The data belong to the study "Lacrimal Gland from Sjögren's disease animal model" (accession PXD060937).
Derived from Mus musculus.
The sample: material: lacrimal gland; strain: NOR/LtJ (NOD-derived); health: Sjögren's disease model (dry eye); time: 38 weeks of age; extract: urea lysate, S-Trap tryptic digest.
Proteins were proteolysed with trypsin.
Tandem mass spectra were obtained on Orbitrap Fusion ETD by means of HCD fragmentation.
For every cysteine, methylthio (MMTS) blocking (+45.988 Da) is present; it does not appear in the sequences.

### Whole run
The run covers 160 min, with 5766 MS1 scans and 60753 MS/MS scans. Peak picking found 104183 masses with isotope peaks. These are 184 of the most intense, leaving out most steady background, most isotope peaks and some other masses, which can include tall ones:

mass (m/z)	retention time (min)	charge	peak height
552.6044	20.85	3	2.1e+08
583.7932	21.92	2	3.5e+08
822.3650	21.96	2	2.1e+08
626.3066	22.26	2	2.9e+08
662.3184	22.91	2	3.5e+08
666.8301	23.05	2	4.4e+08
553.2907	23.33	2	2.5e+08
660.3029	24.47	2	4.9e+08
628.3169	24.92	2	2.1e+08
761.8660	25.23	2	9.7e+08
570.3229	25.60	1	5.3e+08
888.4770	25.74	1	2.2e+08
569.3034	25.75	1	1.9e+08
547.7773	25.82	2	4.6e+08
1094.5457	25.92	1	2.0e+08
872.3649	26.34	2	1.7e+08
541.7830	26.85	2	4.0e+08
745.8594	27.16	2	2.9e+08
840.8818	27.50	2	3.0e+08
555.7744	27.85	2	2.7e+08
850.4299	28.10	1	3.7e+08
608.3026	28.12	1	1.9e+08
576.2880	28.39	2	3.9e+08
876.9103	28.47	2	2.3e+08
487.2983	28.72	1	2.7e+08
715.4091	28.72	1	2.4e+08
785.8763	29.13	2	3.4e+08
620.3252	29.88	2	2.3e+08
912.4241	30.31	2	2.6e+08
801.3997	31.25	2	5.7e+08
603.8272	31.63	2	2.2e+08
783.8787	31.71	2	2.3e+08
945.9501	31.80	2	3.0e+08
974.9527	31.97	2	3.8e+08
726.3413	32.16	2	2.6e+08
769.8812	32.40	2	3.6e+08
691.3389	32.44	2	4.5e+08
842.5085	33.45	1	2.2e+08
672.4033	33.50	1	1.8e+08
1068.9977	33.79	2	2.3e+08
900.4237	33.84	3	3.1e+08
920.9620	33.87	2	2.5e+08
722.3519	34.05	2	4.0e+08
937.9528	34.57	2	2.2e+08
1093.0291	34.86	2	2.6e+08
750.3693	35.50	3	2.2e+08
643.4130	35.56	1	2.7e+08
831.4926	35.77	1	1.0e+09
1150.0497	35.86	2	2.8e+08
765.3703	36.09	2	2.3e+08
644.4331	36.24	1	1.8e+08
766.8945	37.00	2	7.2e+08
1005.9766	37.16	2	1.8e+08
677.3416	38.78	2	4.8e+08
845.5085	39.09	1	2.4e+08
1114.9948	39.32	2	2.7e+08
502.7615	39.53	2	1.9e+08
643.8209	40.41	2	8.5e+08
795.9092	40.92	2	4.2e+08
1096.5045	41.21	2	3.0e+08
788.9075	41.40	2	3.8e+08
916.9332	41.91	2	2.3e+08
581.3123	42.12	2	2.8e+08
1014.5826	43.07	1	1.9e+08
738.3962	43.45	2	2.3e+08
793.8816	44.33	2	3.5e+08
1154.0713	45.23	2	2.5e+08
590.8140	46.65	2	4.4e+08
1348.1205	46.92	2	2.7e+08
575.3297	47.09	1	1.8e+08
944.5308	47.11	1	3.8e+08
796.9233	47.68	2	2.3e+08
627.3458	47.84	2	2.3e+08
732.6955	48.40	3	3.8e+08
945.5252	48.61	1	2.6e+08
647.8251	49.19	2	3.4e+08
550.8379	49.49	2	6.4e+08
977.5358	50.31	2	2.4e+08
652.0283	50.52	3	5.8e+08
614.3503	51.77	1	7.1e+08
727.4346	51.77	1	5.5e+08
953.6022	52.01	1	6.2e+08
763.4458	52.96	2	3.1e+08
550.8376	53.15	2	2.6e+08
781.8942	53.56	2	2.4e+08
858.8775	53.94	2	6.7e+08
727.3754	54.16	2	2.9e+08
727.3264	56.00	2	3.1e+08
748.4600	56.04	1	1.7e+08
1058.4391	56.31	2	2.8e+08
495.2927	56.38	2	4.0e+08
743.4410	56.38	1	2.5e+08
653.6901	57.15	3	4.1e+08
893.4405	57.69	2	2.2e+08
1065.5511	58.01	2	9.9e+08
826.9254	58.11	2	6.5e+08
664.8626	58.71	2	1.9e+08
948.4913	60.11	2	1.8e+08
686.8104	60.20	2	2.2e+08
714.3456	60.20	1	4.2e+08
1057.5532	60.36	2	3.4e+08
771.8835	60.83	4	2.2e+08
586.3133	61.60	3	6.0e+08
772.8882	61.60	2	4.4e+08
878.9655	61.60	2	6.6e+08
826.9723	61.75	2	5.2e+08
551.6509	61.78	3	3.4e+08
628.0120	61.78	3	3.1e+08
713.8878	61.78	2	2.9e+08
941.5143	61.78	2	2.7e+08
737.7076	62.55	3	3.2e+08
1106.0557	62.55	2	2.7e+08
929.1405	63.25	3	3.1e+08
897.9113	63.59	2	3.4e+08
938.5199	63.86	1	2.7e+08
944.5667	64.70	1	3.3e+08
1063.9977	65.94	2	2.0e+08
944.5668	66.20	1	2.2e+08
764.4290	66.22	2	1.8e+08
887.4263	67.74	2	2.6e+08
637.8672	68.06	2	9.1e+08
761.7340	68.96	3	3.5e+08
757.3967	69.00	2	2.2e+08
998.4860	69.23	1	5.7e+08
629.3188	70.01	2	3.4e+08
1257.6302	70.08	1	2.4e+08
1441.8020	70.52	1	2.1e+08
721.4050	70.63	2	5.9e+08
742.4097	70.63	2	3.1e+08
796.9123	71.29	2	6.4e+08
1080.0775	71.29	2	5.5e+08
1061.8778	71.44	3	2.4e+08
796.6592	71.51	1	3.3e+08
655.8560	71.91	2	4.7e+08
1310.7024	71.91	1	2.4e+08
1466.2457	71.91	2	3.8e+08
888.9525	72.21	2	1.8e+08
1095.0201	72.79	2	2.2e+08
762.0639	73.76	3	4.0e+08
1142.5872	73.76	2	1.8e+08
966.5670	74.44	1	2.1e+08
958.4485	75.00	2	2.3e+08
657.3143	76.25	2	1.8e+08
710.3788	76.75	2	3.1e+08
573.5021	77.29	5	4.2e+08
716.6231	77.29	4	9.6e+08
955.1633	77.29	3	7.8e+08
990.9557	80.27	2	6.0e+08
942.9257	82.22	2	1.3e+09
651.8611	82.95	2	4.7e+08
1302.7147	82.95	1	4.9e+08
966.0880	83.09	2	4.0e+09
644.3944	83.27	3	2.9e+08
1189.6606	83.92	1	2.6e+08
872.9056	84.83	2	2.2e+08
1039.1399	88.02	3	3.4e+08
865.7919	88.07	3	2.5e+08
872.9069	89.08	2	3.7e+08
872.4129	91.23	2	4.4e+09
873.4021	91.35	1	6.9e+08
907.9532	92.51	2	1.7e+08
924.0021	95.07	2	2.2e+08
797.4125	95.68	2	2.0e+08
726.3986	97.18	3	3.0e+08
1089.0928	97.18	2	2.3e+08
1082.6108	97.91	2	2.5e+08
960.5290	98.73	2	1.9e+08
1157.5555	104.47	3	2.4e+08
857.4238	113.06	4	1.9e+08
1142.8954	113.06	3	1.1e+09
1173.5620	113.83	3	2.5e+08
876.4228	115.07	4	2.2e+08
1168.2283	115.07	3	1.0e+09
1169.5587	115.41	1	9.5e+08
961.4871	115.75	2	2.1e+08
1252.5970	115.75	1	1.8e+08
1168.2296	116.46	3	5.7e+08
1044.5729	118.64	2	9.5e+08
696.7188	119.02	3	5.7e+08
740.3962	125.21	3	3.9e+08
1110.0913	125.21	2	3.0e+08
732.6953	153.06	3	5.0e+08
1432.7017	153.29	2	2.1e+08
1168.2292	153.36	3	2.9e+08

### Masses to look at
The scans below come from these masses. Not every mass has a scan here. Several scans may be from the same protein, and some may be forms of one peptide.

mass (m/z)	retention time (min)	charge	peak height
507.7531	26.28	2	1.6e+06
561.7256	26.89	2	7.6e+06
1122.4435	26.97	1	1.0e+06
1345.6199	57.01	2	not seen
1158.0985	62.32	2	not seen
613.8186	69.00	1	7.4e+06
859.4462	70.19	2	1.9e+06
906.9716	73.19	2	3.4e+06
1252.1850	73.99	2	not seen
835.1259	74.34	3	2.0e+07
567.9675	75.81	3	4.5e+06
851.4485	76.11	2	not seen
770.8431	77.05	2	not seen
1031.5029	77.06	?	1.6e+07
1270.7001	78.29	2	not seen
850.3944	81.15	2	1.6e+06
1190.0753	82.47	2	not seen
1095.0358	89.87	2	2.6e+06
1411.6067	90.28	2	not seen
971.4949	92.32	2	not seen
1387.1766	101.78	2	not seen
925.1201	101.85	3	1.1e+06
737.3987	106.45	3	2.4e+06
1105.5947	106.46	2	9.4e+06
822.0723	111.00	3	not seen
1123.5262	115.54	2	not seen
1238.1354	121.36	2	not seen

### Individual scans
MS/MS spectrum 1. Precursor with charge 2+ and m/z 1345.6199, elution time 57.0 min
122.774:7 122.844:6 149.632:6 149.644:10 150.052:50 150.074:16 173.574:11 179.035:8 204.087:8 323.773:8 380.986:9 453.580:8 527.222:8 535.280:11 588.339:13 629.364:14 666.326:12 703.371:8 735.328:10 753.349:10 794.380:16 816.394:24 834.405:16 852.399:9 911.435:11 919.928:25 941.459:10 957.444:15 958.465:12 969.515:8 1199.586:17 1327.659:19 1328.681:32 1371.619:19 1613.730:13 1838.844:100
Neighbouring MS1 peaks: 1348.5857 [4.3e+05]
Peaks accounted for:
535.280 y5
666.326 y6
794.380 y7
957.444 y8
1199.586 y10
1371.619 y12
1613.730 y14
1838.844 y16
919.928 y16++
753.349 b7
852.399 b8
735.328 b7-H2O
834.405 b8-H2O
Sequence: TTTYTQGVPQNQGDLEYQMSTTAR
Confidence: highly likely
Other candidates: none found
Protein: Junction plakoglobin (Jup, Q02257)

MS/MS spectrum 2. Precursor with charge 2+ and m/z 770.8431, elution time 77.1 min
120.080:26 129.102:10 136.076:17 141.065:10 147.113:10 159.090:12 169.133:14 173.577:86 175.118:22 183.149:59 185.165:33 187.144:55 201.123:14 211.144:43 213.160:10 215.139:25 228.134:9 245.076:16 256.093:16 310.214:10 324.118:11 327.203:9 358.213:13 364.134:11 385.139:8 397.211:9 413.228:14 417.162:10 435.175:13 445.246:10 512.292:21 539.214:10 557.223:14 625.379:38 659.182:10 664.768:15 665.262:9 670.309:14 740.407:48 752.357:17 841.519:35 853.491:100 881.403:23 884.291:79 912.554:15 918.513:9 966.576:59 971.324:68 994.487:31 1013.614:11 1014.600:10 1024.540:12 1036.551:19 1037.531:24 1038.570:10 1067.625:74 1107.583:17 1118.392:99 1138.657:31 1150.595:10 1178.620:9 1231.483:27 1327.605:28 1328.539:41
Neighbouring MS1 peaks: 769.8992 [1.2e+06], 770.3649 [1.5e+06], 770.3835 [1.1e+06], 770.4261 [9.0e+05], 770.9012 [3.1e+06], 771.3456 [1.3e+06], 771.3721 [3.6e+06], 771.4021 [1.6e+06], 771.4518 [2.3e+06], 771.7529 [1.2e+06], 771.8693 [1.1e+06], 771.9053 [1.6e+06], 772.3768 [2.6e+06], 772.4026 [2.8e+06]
Peaks accounted for:
175.118 y1
324.118 y2
659.182 y5
884.291 y7
971.324 y8
1118.392 y9
1231.483 y10
1328.539 y11
664.768 y11++
213.160 b2
310.214 b3
185.165 a2
358.213 PLF internal
445.246 PLFS internal
120.080 imm. F
Sequence: VIPLFSPQCGECR
Confidence: almost certain
Other candidates: none found
Protein: Alcohol dehydrogenase 1 (Adh1, P00329)

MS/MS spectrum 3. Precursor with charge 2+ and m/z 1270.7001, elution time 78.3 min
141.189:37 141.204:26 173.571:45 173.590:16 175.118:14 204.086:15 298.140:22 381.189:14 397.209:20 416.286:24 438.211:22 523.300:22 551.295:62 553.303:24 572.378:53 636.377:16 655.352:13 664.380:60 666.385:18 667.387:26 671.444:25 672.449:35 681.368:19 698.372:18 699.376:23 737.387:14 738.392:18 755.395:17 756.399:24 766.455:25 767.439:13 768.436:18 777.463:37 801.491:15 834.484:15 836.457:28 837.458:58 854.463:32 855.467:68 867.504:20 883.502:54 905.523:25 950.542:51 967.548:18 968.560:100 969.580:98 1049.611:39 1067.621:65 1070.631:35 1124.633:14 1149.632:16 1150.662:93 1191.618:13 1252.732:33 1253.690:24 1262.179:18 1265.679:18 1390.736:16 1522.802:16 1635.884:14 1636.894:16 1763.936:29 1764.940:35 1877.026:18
Peaks accounted for:
175.118 y1
883.502 y8
1150.662 y11
1265.679 y12
1522.802 y14
1635.884 y15
1763.936 y17
1877.026 y18
381.189 b4
438.211 b5
551.295 b6
664.380 b7
777.463 b8
834.484 b9
905.523 b10
1390.736 b14
768.436 y7-H2O
523.300 a6
1262.179 parent-NH3++
397.209 LPGE internal
1636.894 y15 isotope
1764.940 y17 isotope
Sequence: AATHGLILGALQEDGPLPGELAQLR
Confidence: almost certain
Other candidates: none found
Protein: RUS family member 1 (Rusf1, A0A0R4J0B5)

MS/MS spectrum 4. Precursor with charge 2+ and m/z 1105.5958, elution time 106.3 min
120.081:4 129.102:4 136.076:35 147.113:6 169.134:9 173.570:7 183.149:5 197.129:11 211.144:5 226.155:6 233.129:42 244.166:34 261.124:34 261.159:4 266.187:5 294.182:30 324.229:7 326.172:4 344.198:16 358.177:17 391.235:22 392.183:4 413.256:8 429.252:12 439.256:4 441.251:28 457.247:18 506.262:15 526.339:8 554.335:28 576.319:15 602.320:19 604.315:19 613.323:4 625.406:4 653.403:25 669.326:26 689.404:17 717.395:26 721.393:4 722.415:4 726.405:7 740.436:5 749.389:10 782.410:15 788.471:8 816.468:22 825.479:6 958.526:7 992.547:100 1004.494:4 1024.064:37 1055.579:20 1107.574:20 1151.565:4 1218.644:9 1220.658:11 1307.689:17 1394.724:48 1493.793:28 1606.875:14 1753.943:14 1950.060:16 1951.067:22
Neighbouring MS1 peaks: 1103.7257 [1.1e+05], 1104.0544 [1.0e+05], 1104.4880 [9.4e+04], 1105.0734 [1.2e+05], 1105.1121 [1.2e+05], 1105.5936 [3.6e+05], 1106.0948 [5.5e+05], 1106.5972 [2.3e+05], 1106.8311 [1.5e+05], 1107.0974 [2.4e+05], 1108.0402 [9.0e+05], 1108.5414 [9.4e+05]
Peaks accounted for:
147.113 y1
244.166 y2
391.235 y3
506.262 y4
669.326 y5
782.410 y6
992.547 y8
1107.574 y9
1220.658 y10
1307.689 y11
1394.724 y12
1493.793 y13
1606.875 y14
1753.943 y15
1950.060 y17
1024.064 y18++
261.124 b2
358.177 b3
457.247 b4
604.315 b5
717.395 b6
816.468 b7
1218.644 b11
129.102 y1-H2O
226.155 y2-H2O
602.320 y10-NH3++
233.129 a2
429.252 a4
576.319 a5
689.404 a6
788.471 a7
169.134 PV-CO internal
183.149 PL-CO internal
197.129 PV internal
211.144 PL internal
261.159 FL internal
294.182 PPV internal
324.229 PLL internal
326.172 LDP internal
344.198 PVF internal
392.183 LYD internal
439.256 LDPL internal
441.251 PPVF internal
554.335 PPVFL internal
653.403 PPVFLV internal
749.389 PLLYDF internal
120.081 imm. F
136.076 imm. Y
1951.067 y17 isotope
Sequence: YPPVFLVSSLDPLLYDFPK
Confidence: almost certain
Other candidates: none found
Protein: Immunity-related GTPase family M protein 1 (Irgm1, Q60766)

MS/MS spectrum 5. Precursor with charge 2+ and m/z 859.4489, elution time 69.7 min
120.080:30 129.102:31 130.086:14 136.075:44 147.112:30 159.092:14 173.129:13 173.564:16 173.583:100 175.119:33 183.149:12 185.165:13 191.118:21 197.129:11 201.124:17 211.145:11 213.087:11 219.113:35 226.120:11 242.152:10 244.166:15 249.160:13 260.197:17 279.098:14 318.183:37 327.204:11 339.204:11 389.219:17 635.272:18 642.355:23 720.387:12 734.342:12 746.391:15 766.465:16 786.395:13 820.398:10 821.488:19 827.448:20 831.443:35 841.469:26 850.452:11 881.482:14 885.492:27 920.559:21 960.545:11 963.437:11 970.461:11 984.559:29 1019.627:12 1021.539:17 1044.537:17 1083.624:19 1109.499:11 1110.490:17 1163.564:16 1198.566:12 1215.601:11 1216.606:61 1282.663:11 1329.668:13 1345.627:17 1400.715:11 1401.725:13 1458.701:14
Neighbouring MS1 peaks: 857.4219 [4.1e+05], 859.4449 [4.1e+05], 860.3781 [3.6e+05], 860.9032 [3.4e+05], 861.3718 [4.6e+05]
Peaks accounted for:
147.112 y1
260.197 y2
885.492 y7
984.559 y8
1083.624 y9
720.387 y12++
279.098 b2
635.272 b5
734.342 b6
970.461 b8
1198.566 b10
1345.627 b11
1458.701 b12
786.395 b13++
129.102 y1-H2O
130.086 y1-NH3
821.488 y7-CH4SO
920.559 y8-CH4SO
1019.627 y9-CH4SO
827.448 parent-CH4SO++
850.452 parent-H2O++
327.204 NLV internal
136.075 imm. Y
Sequence: YDENLVVHDIM[Oxidation]LLK
Confidence: almost certain
Other candidates: none found
Protein: Chymase (Cma1, P21844)

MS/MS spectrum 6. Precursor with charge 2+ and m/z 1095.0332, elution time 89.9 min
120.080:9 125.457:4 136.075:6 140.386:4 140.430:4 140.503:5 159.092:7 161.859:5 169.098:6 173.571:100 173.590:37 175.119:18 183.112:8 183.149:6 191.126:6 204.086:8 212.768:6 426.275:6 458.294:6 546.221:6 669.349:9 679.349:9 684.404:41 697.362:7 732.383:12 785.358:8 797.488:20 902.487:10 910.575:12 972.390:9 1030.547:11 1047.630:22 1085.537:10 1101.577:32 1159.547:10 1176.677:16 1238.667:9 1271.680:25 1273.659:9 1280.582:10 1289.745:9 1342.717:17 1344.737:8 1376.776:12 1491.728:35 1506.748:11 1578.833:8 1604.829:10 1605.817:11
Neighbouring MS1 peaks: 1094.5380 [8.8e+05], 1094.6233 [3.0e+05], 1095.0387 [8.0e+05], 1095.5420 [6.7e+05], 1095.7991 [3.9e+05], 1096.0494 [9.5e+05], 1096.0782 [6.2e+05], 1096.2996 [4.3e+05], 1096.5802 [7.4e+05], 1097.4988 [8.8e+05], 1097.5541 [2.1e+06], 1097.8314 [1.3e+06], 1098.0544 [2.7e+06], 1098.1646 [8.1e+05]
Peaks accounted for:
175.119 y1
732.383 y6
902.487 y8
1030.547 y9
1101.577 y10
1271.680 y12
1342.717 y13
1491.728 y14
1604.829 y15
697.362 b8
679.349 b8-H2O
1085.537 parent-H2O++
136.075 imm. Y
Sequence: GDSGGPLLCAGIAQGIASYVHR via the M+1 peak
Confidence: highly likely
Other candidates: none found
Protein: Chymase (Cma1, P21844)

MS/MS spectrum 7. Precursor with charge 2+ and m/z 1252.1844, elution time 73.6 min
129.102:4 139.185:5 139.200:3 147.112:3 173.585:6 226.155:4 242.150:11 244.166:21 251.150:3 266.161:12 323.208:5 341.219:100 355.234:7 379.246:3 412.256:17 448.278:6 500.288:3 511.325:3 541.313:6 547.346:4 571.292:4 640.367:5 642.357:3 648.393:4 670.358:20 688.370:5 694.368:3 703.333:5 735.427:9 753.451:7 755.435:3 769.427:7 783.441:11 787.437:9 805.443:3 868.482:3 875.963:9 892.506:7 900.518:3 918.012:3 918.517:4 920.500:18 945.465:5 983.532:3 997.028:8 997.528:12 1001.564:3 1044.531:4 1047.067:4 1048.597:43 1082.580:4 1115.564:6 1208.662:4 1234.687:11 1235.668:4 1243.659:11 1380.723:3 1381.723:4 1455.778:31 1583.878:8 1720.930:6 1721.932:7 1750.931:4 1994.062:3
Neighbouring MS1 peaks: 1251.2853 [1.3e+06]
Peaks accounted for:
147.112 y1
244.166 y2
341.219 y3
412.256 y4
511.325 y5
640.367 y6
753.451 y7
868.482 y8
997.528 y9
1455.778 y13
1583.878 y14
1720.930 y15
242.150 b3
355.234 b4
541.313 b5
670.358 b6
783.441 b7
920.500 b8
1048.597 b9
1750.931 b15
875.963 b15++
997.028 b17++
129.102 y1-H2O
226.155 y2-H2O
323.208 y3-H2O
642.357 a6
892.506 a8
251.150 LH internal
266.161 HK internal
379.246 LHK internal
703.333 PFTIED internal
1721.932 y15 isotope
Sequence: AAVLWELHKPFTIEDIEVAPPK
Confidence: almost certain
Other candidates: none found
Protein: Alcohol dehydrogenase 1 (Adh1, P00329)

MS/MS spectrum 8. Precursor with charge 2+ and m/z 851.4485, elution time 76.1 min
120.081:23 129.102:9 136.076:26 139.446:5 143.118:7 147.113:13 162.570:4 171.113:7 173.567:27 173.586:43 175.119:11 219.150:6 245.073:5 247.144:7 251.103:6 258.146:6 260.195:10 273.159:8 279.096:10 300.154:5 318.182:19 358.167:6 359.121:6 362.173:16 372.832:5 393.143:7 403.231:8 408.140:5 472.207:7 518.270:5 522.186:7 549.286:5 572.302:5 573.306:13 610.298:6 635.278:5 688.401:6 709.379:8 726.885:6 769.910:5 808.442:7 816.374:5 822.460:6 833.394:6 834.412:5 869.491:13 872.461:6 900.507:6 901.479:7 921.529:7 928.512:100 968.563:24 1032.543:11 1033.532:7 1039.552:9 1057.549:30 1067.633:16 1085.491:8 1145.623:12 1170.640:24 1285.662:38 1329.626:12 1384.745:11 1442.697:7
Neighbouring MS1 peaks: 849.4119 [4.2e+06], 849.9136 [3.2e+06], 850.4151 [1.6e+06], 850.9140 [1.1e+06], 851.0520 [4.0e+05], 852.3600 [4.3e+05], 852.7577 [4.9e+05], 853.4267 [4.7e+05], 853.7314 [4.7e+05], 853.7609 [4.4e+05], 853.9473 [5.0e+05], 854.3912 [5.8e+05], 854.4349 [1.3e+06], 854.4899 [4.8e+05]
Against scan 5, this peptide measures about 16.00 Da lighter. Recurring here: that scan's b2, b5, y1 and y2. Shifted by that mass: scan 5's b11 to 1329.626, b12 to 1442.697, y7 to 869.491, y8 to 968.563, y9 to 1067.633.
Peaks accounted for:
147.113 y1
260.195 y2
869.491 y7
968.563 y8
1067.633 y9
769.910 y13++
279.096 b2
408.140 b3
522.186 b4
635.278 b5
833.394 b7
1085.491 b9
1329.626 b11
1442.697 b12
129.102 y1-H2O
816.374 b7-NH3
251.103 a2
359.121 DEN internal
472.207 DENL internal
136.076 imm. Y
Sequence: YDENLVVHDIMLLK
Confidence: almost certain
Other candidates: none found
Protein: Chymase (Cma1, P21844)
Probable second peptide in the scan: AVFVDLEPTVIDEVR/2 at m/z 851.46, with b2 171.113, y1 175.119, b3 318.182, y3 403.231, y8 928.512, y9 1057.549, y10 1170.640, y11 1285.662

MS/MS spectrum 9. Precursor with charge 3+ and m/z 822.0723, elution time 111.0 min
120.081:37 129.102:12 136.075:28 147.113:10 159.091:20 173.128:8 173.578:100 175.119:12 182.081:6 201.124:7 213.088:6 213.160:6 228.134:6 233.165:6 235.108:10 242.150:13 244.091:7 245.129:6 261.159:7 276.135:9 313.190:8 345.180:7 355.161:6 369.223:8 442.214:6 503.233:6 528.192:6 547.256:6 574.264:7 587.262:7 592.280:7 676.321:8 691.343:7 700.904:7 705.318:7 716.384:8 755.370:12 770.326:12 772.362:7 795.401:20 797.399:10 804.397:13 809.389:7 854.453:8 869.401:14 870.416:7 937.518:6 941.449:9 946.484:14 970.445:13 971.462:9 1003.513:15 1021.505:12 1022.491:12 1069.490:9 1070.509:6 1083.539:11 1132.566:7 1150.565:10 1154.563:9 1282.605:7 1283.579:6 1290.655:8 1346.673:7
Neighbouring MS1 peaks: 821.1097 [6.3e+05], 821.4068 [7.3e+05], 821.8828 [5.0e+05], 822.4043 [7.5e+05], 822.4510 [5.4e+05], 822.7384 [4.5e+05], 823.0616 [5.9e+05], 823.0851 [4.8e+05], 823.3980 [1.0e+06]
Peaks accounted for:
147.113 y1
528.192 y4
770.326 y6
970.445 y8
1083.539 y9
1154.563 y10
1282.605 y11
242.150 b2
869.401 b7
1069.490 b9
129.102 y1-H2O
159.091 imm. W
Sequence: IQSPQEWEAIQALTVLETCMK
Confidence: almost certain
Other candidates: none found
Protein: ADP-ribosylation factor-binding protein GGA1 (Gga1, Q8R0H9)

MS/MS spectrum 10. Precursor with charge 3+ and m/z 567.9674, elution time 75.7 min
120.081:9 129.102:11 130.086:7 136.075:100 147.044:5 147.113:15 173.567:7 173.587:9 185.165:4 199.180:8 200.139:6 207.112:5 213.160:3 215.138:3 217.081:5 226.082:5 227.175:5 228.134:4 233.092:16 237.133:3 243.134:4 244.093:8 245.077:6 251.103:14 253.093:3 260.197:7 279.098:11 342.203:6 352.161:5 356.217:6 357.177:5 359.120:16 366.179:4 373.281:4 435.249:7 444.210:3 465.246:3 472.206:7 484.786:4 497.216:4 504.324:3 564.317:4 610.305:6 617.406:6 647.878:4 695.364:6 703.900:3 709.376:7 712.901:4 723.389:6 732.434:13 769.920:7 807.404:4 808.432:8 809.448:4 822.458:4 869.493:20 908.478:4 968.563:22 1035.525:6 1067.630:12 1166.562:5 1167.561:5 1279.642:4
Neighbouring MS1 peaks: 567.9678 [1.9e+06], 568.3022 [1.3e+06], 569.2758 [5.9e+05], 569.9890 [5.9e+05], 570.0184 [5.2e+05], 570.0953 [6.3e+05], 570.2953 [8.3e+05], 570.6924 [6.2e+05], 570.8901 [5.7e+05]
The same neutral mass as scan 8, in a different charge state and at about the same time. Recurring here: that scan's b2, y1, y2, y7, y8, y9 and y13++.
Peaks accounted for:
147.113 y1
260.197 y2
373.281 y3
504.324 y4
617.406 y5
732.434 y6
869.493 y7
435.249 y7++
968.563 y8
484.786 y8++
1067.630 y9
647.878 y11++
769.920 y13++
279.098 b2
129.102 y1-H2O
130.086 y1-NH3
251.103 a2
185.165 LV-CO internal
199.180 LL-CO internal
200.139 NL-CO internal
213.160 LV internal
217.081 DE-CO internal
226.082 EN-H2O internal
227.175 LL internal
228.134 NL internal
237.133 VH internal
244.093 EN internal
245.077 DE internal
253.093 HD internal
352.161 VHD internal
357.177 ENL internal
359.120 DEN internal
366.179 HDI internal
465.246 VHDI internal
472.206 DENL internal
497.216 HDIM internal
136.075 imm. Y
Sequence: YDENLVVHDIMLLK
Confidence: almost certain
Other candidates: none found
Protein: Chymase (Cma1, P21844)

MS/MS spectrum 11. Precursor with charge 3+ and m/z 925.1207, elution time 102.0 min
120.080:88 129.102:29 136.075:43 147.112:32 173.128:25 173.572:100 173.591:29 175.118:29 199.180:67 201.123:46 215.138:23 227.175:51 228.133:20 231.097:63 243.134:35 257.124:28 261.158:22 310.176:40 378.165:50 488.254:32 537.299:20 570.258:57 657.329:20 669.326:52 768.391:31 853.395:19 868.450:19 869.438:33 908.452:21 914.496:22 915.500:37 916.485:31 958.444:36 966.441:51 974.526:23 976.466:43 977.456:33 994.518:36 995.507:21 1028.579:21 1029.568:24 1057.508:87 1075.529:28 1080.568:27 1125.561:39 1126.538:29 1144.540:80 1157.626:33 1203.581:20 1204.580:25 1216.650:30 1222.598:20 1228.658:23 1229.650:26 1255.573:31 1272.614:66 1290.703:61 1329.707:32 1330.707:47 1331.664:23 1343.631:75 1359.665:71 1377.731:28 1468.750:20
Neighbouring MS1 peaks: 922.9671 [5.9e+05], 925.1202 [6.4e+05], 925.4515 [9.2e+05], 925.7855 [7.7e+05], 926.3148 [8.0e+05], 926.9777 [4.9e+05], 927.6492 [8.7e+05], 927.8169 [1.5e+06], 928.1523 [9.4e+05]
Peaks accounted for:
147.112 y1
310.176 y2
570.258 y4
669.326 y5
768.391 y6
869.438 y7
1057.508 y9
1144.540 y10
1272.614 y11
1343.631 y12
227.175 b2
976.466 b9
1075.529 b10
1203.581 b11
1331.664 b12
129.102 y1-H2O
908.452 y8-H2O
1126.538 y10-H2O
1255.573 y11-NH3
958.444 b9-H2O
199.180 a2
173.128 TV-CO internal
201.123 TV internal
228.133 VQ internal
257.124 QQ internal
261.158 IF internal
120.080 imm. F
136.075 imm. Y
1204.580 b11 isotope
Sequence: LIFGVDDESVQQVAQSMGTVVMEYK
Confidence: almost certain
Other candidates: none found
Protein: Immunity-related GTPase family M protein 1 (Irgm1, Q60766)

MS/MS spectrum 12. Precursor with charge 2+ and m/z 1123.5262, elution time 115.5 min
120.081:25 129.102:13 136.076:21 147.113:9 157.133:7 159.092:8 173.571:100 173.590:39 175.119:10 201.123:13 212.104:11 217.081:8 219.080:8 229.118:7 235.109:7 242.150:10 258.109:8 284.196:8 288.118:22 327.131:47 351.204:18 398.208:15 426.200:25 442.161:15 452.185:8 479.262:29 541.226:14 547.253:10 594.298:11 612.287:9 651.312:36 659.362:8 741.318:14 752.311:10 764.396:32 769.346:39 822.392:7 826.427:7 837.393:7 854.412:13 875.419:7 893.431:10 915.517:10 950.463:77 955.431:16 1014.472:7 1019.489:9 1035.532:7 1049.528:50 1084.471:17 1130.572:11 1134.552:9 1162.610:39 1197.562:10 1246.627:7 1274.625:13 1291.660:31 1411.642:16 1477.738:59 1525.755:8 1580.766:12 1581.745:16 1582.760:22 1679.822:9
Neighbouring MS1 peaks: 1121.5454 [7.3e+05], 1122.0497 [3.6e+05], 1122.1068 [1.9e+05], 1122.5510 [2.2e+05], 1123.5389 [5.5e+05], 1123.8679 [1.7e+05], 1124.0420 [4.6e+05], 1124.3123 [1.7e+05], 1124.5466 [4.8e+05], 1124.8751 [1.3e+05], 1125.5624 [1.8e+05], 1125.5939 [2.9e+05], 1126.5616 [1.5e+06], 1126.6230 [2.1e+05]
Peaks accounted for:
147.113 y1
351.204 y3
479.262 y5
594.298 y6
651.312 y7
764.396 y8
893.431 y9
950.463 y10
1049.528 y11
1162.610 y12
1291.660 y13
1477.738 y14
229.118 b2
769.346 b7
955.431 b8
1084.471 b9
1197.562 b10
129.102 y1-H2O
875.419 y9-H2O
1274.625 y13-NH3
752.311 b7-NH3
201.123 a2
212.104 PN internal
327.131 DPN internal
426.200 PNDV internal
442.161 DPND internal
741.318 PNDVWE internal
120.081 imm. F
159.092 imm. W
Sequence: DLDPNDVWEIVGELGDGAFGK
Confidence: highly likely
Other candidates: none found
Protein: Serine/threonine-protein kinase 10 (Stk10, O55098)

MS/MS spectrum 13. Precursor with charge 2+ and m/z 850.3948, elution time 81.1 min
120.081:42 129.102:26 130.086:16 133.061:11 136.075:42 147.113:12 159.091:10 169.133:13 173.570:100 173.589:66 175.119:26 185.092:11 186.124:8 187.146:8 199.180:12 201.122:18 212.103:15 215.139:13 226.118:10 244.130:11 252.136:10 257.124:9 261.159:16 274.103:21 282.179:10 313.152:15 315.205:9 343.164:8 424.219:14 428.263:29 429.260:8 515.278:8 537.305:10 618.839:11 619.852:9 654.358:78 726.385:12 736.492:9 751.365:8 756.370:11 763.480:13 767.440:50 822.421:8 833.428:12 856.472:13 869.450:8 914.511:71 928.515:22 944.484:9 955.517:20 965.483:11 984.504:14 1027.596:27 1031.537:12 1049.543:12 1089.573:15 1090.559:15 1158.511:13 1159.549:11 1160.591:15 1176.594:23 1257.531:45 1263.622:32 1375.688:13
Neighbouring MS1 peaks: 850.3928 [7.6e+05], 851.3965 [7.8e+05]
Peaks accounted for:
175.119 y1
428.263 y4
654.358 y6
767.440 y7
914.511 y8
1027.596 y9
1176.594 y10
1263.622 y11
274.103 b3
120.081 imm. F
136.075 imm. Y
Sequence: SGEYSCIFLPEPVGR
Confidence: almost certain
Other candidates: none found
Protein: Basigin (Bsg, P18572)

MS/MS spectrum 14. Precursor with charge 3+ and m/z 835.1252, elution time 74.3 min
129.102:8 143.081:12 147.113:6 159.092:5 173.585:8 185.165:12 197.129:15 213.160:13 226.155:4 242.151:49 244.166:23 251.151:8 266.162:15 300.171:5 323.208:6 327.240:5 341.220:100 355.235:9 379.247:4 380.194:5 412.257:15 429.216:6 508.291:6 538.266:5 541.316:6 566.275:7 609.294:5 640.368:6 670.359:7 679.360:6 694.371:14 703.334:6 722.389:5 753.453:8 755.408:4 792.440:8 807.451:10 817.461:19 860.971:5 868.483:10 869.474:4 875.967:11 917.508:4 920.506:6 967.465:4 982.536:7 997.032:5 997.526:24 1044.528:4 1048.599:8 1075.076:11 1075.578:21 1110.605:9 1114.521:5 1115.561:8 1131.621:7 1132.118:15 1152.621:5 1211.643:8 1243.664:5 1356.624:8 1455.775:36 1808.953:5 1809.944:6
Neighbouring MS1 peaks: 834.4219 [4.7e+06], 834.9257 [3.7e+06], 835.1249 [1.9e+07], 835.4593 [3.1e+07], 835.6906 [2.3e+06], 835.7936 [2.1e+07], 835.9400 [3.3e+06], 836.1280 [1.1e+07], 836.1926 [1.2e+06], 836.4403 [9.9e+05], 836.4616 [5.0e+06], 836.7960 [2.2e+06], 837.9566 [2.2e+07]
Same neutral mass as scan 7, at another charge. The peaks in common include scan 7's y2, y3, y4, y6, y7, y8, y9 and y13.
Peaks accounted for:
147.113 y1
244.166 y2
341.220 y3
412.257 y4
640.368 y6
753.453 y7
868.483 y8
997.526 y9
1110.605 y10
1211.643 y11
1455.775 y13
792.440 y14++
860.971 y15++
917.508 y16++
1075.076 y18++
1131.621 y19++
143.081 b2
242.151 b3
355.235 b4
541.316 b5
670.359 b6
920.506 b8
1048.599 b9
875.967 b15++
997.032 b17++
129.102 y1-H2O
226.155 y2-H2O
323.208 y3-H2O
327.240 a4
185.165 VL-CO internal
213.160 VL internal
251.151 LH internal
266.162 HK internal
300.171 LW internal
379.247 LHK internal
380.194 ELH internal
429.216 LWE internal
508.291 ELHK internal
566.275 WELH internal
703.334 PFTIED internal
159.092 imm. W
1075.578 y18++ isotope
1132.118 y19++ isotope
Sequence: AAVLWELHKPFTIEDIEVAPPK
Confidence: almost certain
Other candidates: none found
Protein: Alcohol dehydrogenase 1 (Adh1, P00329)

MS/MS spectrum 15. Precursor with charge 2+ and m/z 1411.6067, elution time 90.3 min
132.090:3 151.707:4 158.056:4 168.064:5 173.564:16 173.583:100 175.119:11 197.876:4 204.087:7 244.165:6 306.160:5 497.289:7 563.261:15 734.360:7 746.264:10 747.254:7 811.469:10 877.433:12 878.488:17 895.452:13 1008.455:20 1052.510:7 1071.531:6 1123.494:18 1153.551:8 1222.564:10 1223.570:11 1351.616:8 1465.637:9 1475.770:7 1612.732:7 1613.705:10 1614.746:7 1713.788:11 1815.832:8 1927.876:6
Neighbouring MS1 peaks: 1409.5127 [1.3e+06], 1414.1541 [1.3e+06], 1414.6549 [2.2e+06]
Peaks accounted for:
175.119 y1
306.160 y2
563.261 y4
877.433 y7
1008.455 y8
1123.494 y9
1222.564 y10
1351.616 y11
1465.637 y12
1612.732 y13
1713.788 y14
1927.876 y16
746.264 b7-H2O
747.254 b7-NH3
1223.570 y10 isotope
Sequence: EAQNTCAMLTTFNEVDMSNIQEMR
Confidence: almost certain
Other candidates: none found
Protein: Dihydrolipoyllysine-residue succinyltransferase component of 2-oxoglutarate dehydrogenase complex, mitochondrial (Dlst, Q9D2G2)

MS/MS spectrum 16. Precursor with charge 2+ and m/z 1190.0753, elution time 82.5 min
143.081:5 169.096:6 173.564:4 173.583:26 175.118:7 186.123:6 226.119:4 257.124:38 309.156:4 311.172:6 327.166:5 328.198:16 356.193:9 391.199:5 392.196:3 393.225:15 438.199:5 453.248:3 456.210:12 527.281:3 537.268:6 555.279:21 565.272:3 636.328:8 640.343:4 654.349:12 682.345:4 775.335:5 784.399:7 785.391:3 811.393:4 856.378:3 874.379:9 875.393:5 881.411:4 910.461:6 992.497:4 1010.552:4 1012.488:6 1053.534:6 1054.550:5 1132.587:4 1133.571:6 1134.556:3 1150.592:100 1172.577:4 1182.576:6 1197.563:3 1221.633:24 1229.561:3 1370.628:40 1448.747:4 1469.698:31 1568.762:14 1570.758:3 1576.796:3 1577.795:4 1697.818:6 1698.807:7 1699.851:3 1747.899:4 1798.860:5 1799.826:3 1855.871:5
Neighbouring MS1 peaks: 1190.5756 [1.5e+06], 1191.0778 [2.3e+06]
Peaks accounted for:
175.118 y1
393.225 y3
784.399 y6
1053.534 y9
1150.592 y10
1221.633 y11
1370.628 y12
1469.698 y13
1568.762 y14
1697.818 y15
1798.860 y16
1855.871 y17
1012.488 y19++
143.081 b2
257.124 b3
356.193 b4
453.248 b5
682.345 b8
811.393 b9
910.461 b10
1229.561 b13
1132.587 y10-H2O
1133.571 y10-NH3
992.497 b11-NH3
328.198 a4
169.096 PA internal
226.119 PAG internal
311.172 NVP internal
327.166 PAGT internal
456.210 PAGTE internal
555.279 PAGTEV internal
Sequence: AANVPAGTEVVCAPPTAYIDFAR
Confidence: almost certain
Other candidates: none found
Protein: Triosephosphate isomerase (Tpi1, P17751)

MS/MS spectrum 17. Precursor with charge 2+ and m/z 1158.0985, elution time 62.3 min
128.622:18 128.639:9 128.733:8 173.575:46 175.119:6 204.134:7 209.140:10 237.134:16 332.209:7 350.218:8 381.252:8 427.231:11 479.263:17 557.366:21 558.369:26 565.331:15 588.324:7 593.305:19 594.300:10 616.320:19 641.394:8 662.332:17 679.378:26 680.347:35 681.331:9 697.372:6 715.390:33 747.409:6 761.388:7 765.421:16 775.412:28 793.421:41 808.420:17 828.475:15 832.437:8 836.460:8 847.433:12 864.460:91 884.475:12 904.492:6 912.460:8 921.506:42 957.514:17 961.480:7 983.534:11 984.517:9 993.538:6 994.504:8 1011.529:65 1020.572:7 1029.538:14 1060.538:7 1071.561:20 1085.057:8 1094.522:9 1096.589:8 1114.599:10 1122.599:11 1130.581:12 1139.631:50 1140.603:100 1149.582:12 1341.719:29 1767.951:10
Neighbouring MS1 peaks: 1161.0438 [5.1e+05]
Peaks accounted for:
204.134 y2
761.388 y8
832.437 y9
961.480 y10
1060.538 y11
1341.719 y14
1767.951 y18
884.475 y18++
1085.057 b22++
381.252 b4-H2O
1149.582 parent-NH3++
Sequence: VLSVCPSNKPAIVEAGGMQALGK
Confidence: highly likely
Other candidates: none found
Protein: Junction plakoglobin (Jup, Q02257)

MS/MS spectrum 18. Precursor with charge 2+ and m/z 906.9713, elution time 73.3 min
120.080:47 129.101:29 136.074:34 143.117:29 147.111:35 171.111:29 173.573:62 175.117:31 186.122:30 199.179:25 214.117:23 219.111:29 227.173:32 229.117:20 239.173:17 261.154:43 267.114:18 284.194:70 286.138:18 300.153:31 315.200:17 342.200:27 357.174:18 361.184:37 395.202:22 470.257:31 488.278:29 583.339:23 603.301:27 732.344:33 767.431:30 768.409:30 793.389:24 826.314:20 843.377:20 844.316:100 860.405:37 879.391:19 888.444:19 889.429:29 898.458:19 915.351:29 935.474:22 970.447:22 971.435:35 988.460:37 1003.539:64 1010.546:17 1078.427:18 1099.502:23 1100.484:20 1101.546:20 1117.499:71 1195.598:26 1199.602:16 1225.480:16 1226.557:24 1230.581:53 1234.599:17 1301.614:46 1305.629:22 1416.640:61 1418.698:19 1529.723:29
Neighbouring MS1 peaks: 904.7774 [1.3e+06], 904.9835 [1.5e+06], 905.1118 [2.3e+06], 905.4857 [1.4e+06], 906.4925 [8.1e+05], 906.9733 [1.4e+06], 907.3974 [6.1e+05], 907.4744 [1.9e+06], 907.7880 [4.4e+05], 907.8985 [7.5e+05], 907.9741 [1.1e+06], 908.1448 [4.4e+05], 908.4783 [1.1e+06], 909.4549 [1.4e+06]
Peaks accounted for:
147.111 y1
935.474 y9
1234.599 y12
1305.629 y13
1418.698 y14
395.202 b4
129.101 y1-H2O
898.458 parent-NH3++
Sequence: VSHALAEGLGVIACIGEK
Confidence: highly likely
Other candidates: none found
Protein: Triosephosphate isomerase (Tpi1, P17751)

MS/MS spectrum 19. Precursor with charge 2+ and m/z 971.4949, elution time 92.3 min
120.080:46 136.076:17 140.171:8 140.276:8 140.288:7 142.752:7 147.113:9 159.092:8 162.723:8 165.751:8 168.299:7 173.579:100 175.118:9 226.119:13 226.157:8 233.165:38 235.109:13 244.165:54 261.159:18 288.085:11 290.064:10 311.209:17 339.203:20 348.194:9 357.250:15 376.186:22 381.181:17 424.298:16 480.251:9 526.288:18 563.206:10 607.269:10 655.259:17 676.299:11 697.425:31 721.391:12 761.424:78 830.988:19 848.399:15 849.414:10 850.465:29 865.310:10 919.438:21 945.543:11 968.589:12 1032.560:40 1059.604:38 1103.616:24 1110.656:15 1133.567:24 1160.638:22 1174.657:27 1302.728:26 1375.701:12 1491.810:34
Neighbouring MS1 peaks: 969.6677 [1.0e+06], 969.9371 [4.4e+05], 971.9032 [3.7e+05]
Peaks accounted for:
147.113 y1
381.181 y3
480.251 y4
761.424 y7
945.543 y9
1103.616 y11
1174.657 y12
235.109 b2
348.194 b3
655.259 b6
697.425 y7-CH4SO
1110.656 y12-CH4SO
136.076 imm. Y
Sequence: YAICSALAASALPALVM[Oxidation]SK
Confidence: almost certain
Other candidates: none found
Protein: Large ribosomal subunit protein uL4 (Rpl4, Q9D8E6)
Probable second peptide in the scan: FLDGDEMTLADCNLLPK/2 at m/z 970.95, with y2 244.165, b2 261.159, y3 357.250, b3 376.186, y7 848.399, y8 919.438, y10 1133.567

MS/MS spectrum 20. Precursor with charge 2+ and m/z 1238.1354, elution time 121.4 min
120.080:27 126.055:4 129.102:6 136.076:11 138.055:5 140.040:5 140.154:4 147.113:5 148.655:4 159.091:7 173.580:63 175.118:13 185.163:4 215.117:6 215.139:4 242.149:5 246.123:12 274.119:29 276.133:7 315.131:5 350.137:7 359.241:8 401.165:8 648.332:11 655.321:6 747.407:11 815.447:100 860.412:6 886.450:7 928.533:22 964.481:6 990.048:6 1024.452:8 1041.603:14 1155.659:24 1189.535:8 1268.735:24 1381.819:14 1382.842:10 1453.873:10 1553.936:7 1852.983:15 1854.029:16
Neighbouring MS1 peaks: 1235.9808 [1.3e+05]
Peaks accounted for:
175.118 y1
359.241 y3
815.447 y7
928.533 y8
1041.603 y9
1155.659 y10
1268.735 y11
1381.819 y12
1553.936 y14
274.119 b2
1189.535 b11-H2O
246.123 a2
350.137 FSD internal
401.165 PSDT internal
120.080 imm. F
159.091 imm. W
Sequence: SWFSDPSDTALLNLLPMLDALR
Confidence: highly likely
Other candidates: none found
Protein: CTD nuclear envelope phosphatase 1 (Ctdnep1, Q3TP92)

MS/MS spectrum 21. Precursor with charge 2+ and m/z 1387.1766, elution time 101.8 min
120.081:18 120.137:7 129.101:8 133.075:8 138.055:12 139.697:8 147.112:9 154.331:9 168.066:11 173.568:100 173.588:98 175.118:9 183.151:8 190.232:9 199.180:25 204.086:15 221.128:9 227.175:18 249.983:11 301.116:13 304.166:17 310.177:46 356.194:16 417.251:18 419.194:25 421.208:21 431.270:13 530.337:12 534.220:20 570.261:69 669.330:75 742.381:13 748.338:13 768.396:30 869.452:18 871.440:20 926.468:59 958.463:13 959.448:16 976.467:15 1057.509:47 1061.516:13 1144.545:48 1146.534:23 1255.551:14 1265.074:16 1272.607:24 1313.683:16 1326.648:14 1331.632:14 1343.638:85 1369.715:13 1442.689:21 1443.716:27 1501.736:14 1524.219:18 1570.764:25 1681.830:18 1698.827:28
Same neutral mass as scan 11, at another charge and at about the same time. The peaks in common include that scan's y4, y5, y6, y7, y9, y10, y11 and y12.
Peaks accounted for:
147.112 y1
310.177 y2
570.261 y4
669.330 y5
768.396 y6
869.452 y7
926.468 y8
1057.509 y9
1144.545 y10
1272.607 y11
1343.638 y12
1442.689 y13
1570.764 y14
1698.827 y15
227.175 b2
431.270 b4
530.337 b5
976.467 b9
1331.632 b12
1501.736 b14
129.101 y1-H2O
421.208 y3-H2O
1265.074 y23-H2O++
742.381 b7-H2O
958.463 b9-H2O
199.180 a2
304.166 FGV internal
356.194 VQQ internal
417.251 IFGV internal
419.194 FGVD internal
120.081 imm. F
Sequence: LIFGVDDESVQQVAQSMGTVVMEYK
Confidence: almost certain
Other candidates: none found
Protein: Immunity-related GTPase family M protein 1 (Irgm1, Q60766)

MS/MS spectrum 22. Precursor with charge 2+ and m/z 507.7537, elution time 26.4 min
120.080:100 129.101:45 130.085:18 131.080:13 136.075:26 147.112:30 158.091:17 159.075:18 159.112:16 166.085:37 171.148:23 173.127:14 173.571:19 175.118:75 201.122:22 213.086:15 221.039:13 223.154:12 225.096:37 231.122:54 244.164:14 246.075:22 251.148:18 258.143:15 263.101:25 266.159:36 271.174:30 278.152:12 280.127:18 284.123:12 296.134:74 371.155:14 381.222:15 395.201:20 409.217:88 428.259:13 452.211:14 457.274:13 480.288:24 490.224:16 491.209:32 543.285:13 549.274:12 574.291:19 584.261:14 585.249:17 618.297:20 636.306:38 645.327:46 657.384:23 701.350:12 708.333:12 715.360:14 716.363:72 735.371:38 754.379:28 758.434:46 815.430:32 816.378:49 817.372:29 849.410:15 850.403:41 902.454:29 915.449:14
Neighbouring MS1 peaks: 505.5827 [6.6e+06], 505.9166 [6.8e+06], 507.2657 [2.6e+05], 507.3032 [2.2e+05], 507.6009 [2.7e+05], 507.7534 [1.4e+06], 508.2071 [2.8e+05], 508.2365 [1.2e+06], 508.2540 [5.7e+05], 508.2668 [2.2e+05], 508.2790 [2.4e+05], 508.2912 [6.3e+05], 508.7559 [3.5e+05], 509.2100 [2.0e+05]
Peaks accounted for:
166.085 y1
280.127 y2
266.159 b2
549.274 b5
636.306 b6
735.371 b7
849.410 b8
263.101 y2-NH3
618.297 b6-H2O
120.080 imm. F
Sequence: KHPDASVNF
Confidence: almost certain
Other candidates: none found
Protein: High mobility group protein B1 (Hmgb1, P63158)

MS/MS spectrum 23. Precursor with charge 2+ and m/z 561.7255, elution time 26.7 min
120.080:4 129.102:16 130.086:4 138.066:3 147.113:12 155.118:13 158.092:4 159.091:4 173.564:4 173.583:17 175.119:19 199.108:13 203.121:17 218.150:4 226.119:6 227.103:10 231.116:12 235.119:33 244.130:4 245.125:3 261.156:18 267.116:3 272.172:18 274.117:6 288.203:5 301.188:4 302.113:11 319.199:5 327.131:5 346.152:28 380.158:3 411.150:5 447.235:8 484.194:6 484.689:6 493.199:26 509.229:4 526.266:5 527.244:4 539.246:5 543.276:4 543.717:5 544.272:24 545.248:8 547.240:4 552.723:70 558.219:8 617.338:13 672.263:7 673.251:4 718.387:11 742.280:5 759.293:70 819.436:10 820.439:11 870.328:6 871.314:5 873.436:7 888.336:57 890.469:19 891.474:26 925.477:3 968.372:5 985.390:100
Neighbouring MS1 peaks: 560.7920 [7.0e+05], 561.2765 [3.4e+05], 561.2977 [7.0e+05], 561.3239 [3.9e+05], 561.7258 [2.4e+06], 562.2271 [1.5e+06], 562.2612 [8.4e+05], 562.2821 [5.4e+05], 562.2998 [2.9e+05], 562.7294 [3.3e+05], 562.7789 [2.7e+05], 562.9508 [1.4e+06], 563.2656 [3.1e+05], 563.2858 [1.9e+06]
Peaks accounted for:
175.119 y1
411.150 y3
558.219 y4
672.263 y5
759.293 y6
888.336 y7
985.390 y8
493.199 y8++
235.119 b2
158.092 y1-NH3
245.125 y2-NH3
870.328 y7-H2O
871.314 y7-NH3
968.372 y8-NH3
484.194 y8-H2O++
484.689 y8-NH3++
346.152 b3-H2O
274.117 b5-H2O++
552.723 parent-H2O++
199.108 PE-CO internal
227.103 PE internal
120.080 imm. F
Sequence: HPESNFCSR
Confidence: almost certain
Other candidates: none found
Protein: Alcohol dehydrogenase 1 (Adh1, P00329)
Probable second peptide in the scan: VMATTGGTNLR/2 at m/z 560.79, with b2 231.116, y2 288.203, y6 617.338, y7 718.387, y8 819.436, y9 890.469

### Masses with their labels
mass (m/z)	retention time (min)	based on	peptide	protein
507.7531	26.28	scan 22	KHPDASVNF	Hmgb1
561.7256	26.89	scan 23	HPESNFCSR	Adh1
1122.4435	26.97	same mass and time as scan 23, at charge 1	HPESNFCSR	Adh1
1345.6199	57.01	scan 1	TTTYTQGVPQNQGDLEYQMSTTAR	Jup
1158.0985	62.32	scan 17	VLSVCPSNKPAIVEAGGMQALGK	Jup
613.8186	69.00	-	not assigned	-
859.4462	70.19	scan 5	YDENLVVHDIM[Oxidation]LLK	Cma1
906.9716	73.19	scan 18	VSHALAEGLGVIACIGEK	Tpi1
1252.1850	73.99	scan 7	AAVLWELHKPFTIEDIEVAPPK	Adh1
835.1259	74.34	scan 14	AAVLWELHKPFTIEDIEVAPPK	Adh1
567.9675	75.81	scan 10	YDENLVVHDIMLLK	Cma1
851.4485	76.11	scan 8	YDENLVVHDIMLLK	Cma1
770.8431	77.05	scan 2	VIPLFSPQCGECR	Adh1
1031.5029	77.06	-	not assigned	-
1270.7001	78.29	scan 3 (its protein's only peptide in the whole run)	AATHGLILGALQEDGPLPGELAQLR	Rusf1 (rests on one peptide)
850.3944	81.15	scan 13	SGEYSCIFLPEPVGR	Bsg
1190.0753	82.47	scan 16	AANVPAGTEVVCAPPTAYIDFAR	Tpi1
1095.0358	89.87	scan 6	GDSGGPLLCAGIAQGIASYVHR via the M+1 peak	Cma1
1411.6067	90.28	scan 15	EAQNTCAMLTTFNEVDMSNIQEMR	Dlst
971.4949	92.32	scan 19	YAICSALAASALPALVM[Oxidation]SK	Rpl4
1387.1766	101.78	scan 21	LIFGVDDESVQQVAQSMGTVVMEYK	Irgm1
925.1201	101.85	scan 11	LIFGVDDESVQQVAQSMGTVVMEYK	Irgm1
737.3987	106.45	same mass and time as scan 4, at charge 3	YPPVFLVSSLDPLLYDFPK	Irgm1
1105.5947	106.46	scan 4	YPPVFLVSSLDPLLYDFPK	Irgm1
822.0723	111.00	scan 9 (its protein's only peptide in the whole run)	IQSPQEWEAIQALTVLETCMK	Gga1 (rests on one peptide)
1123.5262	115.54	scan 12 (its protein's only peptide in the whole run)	DLDPNDVWEIVGELGDGAFGK	Stk10 (rests on one peptide)
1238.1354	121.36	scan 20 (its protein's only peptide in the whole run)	SWFSDPSDTALLNLLPMLDALR	Ctdnep1 (rests on one peptide)

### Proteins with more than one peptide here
- Scans 1 and 17: 2 peptides of Junction plakoglobin (Jup, Q02257). These scans cover residues 58-81 and 337-359 of its 745 residues.
- Scans 2, 7, 14 and 23: 3 peptides of Alcohol dehydrogenase 1 (Adh1, P00329). These scans cover residues 12-33, 90-102 and 106-114 of its 375 residues.
- Scans 4, 11 and 21: 2 peptides of Immunity-related GTPase family M protein 1 (Irgm1, Q60766). These scans cover residues 225-243 and 309-333 of its 409 residues.
- Scans 5, 6, 8 and 10: 2 peptides of Chymase (Cma1, P21844). These scans cover residues 102-115 and 201-222 of its 247 residues.
- Scans 16 and 18: 2 peptides of Triosephosphate isomerase (Tpi1, P17751). These scans cover residues 31-53 and 114-131 of its 249 residues.